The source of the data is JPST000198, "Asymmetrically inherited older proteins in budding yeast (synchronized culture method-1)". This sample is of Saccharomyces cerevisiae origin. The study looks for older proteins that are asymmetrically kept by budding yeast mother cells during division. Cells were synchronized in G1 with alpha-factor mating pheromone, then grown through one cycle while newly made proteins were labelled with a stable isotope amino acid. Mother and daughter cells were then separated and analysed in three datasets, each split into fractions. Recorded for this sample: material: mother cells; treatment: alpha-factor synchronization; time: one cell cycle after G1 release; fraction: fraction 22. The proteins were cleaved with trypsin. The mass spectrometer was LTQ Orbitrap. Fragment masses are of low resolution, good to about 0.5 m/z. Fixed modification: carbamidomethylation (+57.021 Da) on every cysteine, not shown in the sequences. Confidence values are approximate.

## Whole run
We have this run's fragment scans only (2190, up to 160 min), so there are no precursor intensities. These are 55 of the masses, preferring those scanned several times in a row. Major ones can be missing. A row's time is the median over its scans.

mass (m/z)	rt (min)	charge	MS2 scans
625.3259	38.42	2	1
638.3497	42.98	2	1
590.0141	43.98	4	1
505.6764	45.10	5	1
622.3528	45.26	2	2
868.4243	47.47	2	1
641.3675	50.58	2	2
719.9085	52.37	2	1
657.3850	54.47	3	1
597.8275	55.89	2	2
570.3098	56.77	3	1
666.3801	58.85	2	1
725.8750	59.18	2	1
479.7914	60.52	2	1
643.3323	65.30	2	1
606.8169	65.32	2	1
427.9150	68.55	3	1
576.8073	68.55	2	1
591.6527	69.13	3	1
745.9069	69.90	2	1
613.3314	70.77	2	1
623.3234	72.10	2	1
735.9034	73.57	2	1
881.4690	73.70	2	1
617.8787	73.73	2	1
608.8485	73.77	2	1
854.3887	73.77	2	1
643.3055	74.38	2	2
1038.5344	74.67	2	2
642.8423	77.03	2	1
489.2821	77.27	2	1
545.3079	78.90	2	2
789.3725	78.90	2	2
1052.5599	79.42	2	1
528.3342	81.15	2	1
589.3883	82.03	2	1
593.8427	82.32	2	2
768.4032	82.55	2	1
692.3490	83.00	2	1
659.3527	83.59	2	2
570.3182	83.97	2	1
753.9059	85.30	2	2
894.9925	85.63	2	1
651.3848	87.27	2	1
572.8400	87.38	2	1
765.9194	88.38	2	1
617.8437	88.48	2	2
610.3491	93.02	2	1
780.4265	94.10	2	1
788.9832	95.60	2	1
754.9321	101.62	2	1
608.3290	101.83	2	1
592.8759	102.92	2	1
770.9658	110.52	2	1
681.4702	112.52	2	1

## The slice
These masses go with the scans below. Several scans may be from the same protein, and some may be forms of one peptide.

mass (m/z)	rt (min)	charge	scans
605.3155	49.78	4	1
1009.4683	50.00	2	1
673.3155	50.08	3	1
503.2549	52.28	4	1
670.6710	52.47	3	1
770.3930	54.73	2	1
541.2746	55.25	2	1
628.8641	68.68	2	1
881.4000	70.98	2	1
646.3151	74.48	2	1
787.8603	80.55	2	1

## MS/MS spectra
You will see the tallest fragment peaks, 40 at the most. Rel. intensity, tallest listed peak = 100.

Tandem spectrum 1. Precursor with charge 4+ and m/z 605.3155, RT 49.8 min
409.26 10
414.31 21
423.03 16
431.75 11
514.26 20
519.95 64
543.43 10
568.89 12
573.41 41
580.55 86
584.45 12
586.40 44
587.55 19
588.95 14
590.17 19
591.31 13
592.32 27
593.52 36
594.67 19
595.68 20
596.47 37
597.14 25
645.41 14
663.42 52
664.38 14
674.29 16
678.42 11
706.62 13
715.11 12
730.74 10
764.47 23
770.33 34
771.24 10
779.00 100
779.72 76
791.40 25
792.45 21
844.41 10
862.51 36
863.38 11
Putative peptide: ERDFDQAPLKPNQSSYKPIGK (probable)
Protein: Actin-binding protein (ABP1, P15891)
Explained peaks: 414.31: y4+ | 431.75: b7++ | 519.95: y14+++ | 586.40: y16+++ | 645.41: b5-H2O+ | 663.42: b5+ | 664.38: b5+ isotope | 674.29: y12++ | 706.62: b12++ | 730.74: y13++ | 770.33: b13++ | 779.00: y14++ | 791.40: b6+ | 844.41: b7-H2O+ | 862.51: b7+ | 863.38: b7+ isotope

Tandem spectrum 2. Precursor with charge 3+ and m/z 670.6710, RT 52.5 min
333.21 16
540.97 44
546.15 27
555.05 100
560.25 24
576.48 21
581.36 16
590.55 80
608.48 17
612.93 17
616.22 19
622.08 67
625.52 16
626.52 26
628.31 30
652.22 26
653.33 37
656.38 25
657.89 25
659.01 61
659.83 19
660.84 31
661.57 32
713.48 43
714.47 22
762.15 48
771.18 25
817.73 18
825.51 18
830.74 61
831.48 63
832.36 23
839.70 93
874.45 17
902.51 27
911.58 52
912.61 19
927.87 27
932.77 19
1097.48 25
Putative peptide: RPVEFSTGPHAPYTHWK (secure)
Protein: Protein arginine N-methyltransferase 1 (HMT1, P38074)
Explained peaks: 333.21: y2+ | 555.05: b10++ | 581.36: b11-H2O++ | 590.55: b11++ | 622.08: b16+++ | 771.18: b14++ | 831.48: y6+ | 832.36: y6+ isotope | 839.70: b15++ | 874.45: b8+ | 902.51: y7+ | 927.87: y16++ | 932.77: b16++

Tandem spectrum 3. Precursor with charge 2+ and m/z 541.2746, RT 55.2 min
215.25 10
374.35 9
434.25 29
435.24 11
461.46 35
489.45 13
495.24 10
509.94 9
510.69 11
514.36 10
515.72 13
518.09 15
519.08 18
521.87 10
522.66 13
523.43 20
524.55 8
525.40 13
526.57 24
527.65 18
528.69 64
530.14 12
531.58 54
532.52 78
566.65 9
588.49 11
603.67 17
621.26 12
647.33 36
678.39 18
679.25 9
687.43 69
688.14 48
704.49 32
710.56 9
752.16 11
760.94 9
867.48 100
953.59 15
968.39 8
Putative peptide: ITYGWSAGAR (secure)
Protein: Nonsense-mediated mRNA decay protein 5 (NMD5, P46970)
Explained peaks: 215.25: b2+ | 374.35: y4+ | 434.25: y8++ | 461.46: y5+ | 532.52: precursor-H2O++ | 621.26: b5+ | 647.33: y6+ | 704.49: y7+ | 867.48: y8+ | 968.39: y9+

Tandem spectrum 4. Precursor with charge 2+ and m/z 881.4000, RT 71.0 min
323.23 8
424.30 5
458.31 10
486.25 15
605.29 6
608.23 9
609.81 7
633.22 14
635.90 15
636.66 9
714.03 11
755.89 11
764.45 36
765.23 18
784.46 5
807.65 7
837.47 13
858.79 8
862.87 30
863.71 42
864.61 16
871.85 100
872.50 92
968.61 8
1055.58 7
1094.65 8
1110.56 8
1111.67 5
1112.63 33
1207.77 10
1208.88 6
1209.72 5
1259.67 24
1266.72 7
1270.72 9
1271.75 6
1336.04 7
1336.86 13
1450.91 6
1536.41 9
Putative peptide: QPNYFGSMTQCSTLK (secure)
Protein: Inositol-3-phosphate synthase (INO1, P11986)
Explained peaks: 323.23: b3-NH3+ | 486.25: b4-NH3+ | 608.23: y5+ | 633.22: b5-NH3+ | 837.47: y7+ | 872.50: precursor-H2O++ | 968.61: y8+ | 1055.58: y9+ | 1094.65: y10-H2O+ | 1112.63: y10+ | 1259.67: y11+

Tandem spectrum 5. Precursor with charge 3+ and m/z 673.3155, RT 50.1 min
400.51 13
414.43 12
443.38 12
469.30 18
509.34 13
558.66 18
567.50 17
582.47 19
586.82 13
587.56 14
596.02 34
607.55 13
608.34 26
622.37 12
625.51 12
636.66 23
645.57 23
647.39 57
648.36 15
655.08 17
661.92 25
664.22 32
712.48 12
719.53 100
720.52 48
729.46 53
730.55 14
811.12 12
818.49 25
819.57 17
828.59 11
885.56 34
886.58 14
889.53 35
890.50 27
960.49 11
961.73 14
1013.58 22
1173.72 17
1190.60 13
Putative peptide: RECSNPTCGAGVFLANHK (secure)
Protein: Ubiquitin-ribosomal protein eS31 fusion protein (RPS31, P05759)
Explained peaks: 443.38: y8++ | 469.30: y4+ | 567.50: b10++ | 582.47: y5+ | 587.56: y11++ | 596.02: b11++ | 645.57: b12++ | 647.39: b5+ | 648.36: b5+ isotope | 712.48: y6-NH3+ | 729.46: y6+ | 730.55: y6+ isotope | 811.12: b15++ | 828.59: y7+ | 885.56: y8+ | 886.58: y8+ isotope | 1013.58: y10+ | 1173.72: y11+ | 1190.60: b11+

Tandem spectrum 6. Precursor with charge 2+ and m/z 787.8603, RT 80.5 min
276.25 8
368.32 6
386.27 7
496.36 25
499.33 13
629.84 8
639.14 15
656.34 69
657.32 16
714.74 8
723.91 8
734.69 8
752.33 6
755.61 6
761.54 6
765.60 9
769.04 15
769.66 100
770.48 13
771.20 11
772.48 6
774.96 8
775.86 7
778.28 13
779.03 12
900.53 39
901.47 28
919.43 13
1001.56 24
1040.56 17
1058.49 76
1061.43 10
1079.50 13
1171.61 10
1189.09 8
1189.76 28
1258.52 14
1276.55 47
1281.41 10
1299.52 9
Putative peptide: GAGLSMGTMICGYTR (secure)
Protein: Proteasome subunit beta type-5 (PRE2, P30656)
Explained peaks: 276.25: y2+ | 368.32: b5-H2O+ | 386.27: b5+ | 496.36: y4+ | 499.33: b6-H2O+ | 629.84: y11-H2O++ | 639.14: y11++ or y5-NH3+ | 656.34: y5+ | 723.91: y13++ | 752.33: y6-NH3+ | 769.66: y6+ | 770.48: y6+ isotope | 900.53: y7+ | 919.43: b10+ | 1001.56: y8+ | 1040.56: y9-H2O+ | 1058.49: y9+ | 1061.43: b11-H2O+ | 1079.50: b11+ | 1171.61: y10-H2O+ | 1189.76: y10+ | 1258.52: y11-H2O+ | 1276.55: y11+ | 1281.41: b13-H2O+ | 1299.52: b13+

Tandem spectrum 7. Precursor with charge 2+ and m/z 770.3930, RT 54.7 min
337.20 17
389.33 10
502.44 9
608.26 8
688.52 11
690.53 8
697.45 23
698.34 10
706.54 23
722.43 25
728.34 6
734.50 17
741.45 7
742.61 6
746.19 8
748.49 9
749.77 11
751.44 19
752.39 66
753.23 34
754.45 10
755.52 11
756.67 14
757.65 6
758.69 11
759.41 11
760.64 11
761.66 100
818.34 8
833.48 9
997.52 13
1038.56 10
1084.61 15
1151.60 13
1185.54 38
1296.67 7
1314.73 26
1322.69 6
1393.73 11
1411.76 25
Putative peptide: KPETSFQGYLGNAK (secure)
Protein: Very long-chain fatty acid transport protein (FAT1, P38225)
Explained peaks: 337.20: b3-H2O+ | 389.33: y4+ | 502.44: y5+ | 690.53: b6+ | 697.45: b13++ or y13-H2O++ | 706.54: y13++ | 722.43: y7+ | 761.66: precursor-H2O++ | 818.34: b7+ | 833.48: y8-NH3+ | 997.52: y9+ | 1038.56: b9+ | 1084.61: y10+ | 1151.60: b10+ | 1185.54: y11+ | 1296.67: y12-H2O+ | 1314.73: y12+ | 1322.69: b12+ | 1393.73: b13+ | 1411.76: y13+

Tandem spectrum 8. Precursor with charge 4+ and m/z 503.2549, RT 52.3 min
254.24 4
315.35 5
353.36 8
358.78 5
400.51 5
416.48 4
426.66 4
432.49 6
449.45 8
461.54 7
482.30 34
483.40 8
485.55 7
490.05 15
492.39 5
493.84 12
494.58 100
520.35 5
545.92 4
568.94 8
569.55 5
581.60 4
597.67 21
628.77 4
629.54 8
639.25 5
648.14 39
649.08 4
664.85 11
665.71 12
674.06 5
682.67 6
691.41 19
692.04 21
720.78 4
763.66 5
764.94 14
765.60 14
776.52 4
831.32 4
Putative peptide: RPVEFSTGPHAPYTHWK (secure)
Protein: Protein arginine N-methyltransferase 1 (HMT1, P38074)
Explained peaks: 254.24: b2+ | 353.36: b3+ | 482.30: b4+ | 483.40: b4+ isotope | 520.35: y8++ | 568.94: y9++ | 597.67: y10++ | 629.54: b5+ | 648.14: y11++ | 691.41: y12++ | 764.94: y13++

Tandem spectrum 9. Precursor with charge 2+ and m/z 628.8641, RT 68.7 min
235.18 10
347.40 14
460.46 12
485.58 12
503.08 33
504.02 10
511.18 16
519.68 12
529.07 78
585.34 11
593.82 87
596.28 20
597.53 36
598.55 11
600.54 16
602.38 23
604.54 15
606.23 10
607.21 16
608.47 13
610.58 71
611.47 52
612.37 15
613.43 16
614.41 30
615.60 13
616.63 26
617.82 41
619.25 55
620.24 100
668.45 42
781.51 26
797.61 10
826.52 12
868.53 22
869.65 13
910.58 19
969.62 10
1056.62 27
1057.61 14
Putative peptide: SLSTSLAHLSIK (secure)
Protein: Protein MSO1 (MSO1, P53604)
Explained peaks: 347.40: y3+ | 460.46: y4+ | 485.58: y9++ | 529.07: y10++ | 585.34: y11++ | 597.53: y5+ | 598.55: y5+ isotope | 620.24: precursor-H2O++ | 668.45: y6+ | 781.51: y7+ | 868.53: y8+ | 869.65: y8+ isotope | 910.58: b9+ | 969.62: y9+ | 1056.62: y10+ | 1057.61: y10+ isotope

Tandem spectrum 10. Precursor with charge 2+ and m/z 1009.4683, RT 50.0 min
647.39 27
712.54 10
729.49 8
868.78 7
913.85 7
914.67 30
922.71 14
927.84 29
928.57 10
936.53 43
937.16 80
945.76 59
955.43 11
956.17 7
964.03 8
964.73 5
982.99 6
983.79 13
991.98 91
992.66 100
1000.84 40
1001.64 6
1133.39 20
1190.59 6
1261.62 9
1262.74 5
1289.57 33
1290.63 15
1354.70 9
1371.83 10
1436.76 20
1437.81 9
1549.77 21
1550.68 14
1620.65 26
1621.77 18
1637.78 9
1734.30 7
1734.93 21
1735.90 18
The same neutral mass as scan 5, at another charge and at about the same time. The peaks in common include scan 5's b5+, b11+ and y6+.
Putative peptide: RECSNPTCGAGVFLANHK (secure)
Protein: Ubiquitin-ribosomal protein eS31 fusion protein (RPS31, P05759)
Explained peaks: 647.39: b5+ | 712.54: y6-NH3+ | 729.49: y6+ | 922.71: y17-H2O++ | 936.53: b17++ | 1000.84: precursor-H2O++ | 1133.39: b10+ | 1190.59: b11+ | 1261.62: a12+ | 1289.57: b12+ | 1290.63: b12+ isotope | 1354.70: y13-NH3+ | 1371.83: y13+ | 1436.76: b13+ | 1437.81: b13+ isotope | 1549.77: b14+ | 1550.68: b14+ isotope | 1620.65: b15+ | 1621.77: b15+ isotope | 1734.93: b16+ | 1735.90: b16+ isotope

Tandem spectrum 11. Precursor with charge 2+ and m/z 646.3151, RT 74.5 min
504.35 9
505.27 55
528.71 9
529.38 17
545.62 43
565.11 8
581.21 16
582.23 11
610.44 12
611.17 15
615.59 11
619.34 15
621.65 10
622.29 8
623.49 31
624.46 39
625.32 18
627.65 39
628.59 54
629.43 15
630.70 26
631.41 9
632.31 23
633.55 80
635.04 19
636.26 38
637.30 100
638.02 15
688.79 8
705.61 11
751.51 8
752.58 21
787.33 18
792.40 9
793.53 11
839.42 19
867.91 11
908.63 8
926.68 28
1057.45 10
Putative peptide: FSMSSLQGCIR[Label:13C(6)] (favoured)
Protein: Small ribosomal subunit protein mS43 (MRP1, P10662), if the peptide is right
Explained peaks: 529.38: y9++ | 622.29: y5-NH3+ | 637.30: precursor-H2O++ | 752.58: y6+ | 839.42: y7+ | 908.63: y8-H2O+ | 926.68: y8+ | 1057.45: y9+

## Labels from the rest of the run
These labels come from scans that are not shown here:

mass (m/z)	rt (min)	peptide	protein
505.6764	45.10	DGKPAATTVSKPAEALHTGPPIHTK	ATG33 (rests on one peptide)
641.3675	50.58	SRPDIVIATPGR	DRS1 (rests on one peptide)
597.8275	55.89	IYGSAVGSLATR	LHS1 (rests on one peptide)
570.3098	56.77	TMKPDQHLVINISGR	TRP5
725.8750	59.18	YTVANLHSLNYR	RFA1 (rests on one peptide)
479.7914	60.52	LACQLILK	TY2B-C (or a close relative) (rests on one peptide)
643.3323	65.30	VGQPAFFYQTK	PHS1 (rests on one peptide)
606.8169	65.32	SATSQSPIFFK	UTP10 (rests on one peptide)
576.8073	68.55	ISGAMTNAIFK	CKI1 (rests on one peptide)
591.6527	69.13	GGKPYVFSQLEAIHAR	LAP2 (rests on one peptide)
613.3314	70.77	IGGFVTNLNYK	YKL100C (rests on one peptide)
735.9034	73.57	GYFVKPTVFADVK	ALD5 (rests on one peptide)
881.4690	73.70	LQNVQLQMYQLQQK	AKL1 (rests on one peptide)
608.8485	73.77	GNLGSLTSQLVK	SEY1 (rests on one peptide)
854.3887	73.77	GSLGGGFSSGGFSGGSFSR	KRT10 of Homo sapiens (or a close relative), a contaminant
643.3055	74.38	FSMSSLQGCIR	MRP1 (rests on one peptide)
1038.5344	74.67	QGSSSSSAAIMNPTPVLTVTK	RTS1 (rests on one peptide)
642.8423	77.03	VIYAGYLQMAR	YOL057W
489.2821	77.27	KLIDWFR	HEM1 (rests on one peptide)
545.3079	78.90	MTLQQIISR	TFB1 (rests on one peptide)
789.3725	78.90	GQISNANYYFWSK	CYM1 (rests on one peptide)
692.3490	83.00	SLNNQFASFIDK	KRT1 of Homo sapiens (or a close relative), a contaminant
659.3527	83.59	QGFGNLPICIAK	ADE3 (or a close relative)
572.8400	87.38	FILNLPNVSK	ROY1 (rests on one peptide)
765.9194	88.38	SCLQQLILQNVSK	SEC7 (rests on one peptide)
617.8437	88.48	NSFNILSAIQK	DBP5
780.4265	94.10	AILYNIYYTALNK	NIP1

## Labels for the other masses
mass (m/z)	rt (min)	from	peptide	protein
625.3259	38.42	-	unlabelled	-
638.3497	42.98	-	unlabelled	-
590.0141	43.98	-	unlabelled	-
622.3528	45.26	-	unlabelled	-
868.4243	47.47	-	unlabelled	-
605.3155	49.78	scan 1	ERDFDQAPLKPNQSSYKPIGK	ABP1
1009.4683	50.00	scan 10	RECSNPTCGAGVFLANHK	RPS31
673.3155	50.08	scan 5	RECSNPTCGAGVFLANHK	RPS31
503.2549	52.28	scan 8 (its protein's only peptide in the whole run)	RPVEFSTGPHAPYTHWK	HMT1 (rests on one peptide)
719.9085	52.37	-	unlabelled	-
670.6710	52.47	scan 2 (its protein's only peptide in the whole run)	RPVEFSTGPHAPYTHWK	HMT1 (rests on one peptide)
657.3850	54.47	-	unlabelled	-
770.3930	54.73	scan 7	KPETSFQGYLGNAK	FAT1
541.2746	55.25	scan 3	ITYGWSAGAR	NMD5
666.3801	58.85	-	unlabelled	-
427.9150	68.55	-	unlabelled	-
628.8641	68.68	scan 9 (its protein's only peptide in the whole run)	SLSTSLAHLSIK	MSO1 (rests on one peptide)
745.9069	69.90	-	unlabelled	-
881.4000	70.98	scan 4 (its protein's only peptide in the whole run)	QPNYFGSMTQCSTLK	INO1 (rests on one peptide)
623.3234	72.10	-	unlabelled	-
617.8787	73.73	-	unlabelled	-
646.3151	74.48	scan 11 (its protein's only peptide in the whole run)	FSMSSLQGCIR[Label:13C(6)] (uncertain)	MRP1, if the peptide is right (rests on one peptide)
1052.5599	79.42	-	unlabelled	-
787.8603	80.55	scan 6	GAGLSMGTMICGYTR	PRE2
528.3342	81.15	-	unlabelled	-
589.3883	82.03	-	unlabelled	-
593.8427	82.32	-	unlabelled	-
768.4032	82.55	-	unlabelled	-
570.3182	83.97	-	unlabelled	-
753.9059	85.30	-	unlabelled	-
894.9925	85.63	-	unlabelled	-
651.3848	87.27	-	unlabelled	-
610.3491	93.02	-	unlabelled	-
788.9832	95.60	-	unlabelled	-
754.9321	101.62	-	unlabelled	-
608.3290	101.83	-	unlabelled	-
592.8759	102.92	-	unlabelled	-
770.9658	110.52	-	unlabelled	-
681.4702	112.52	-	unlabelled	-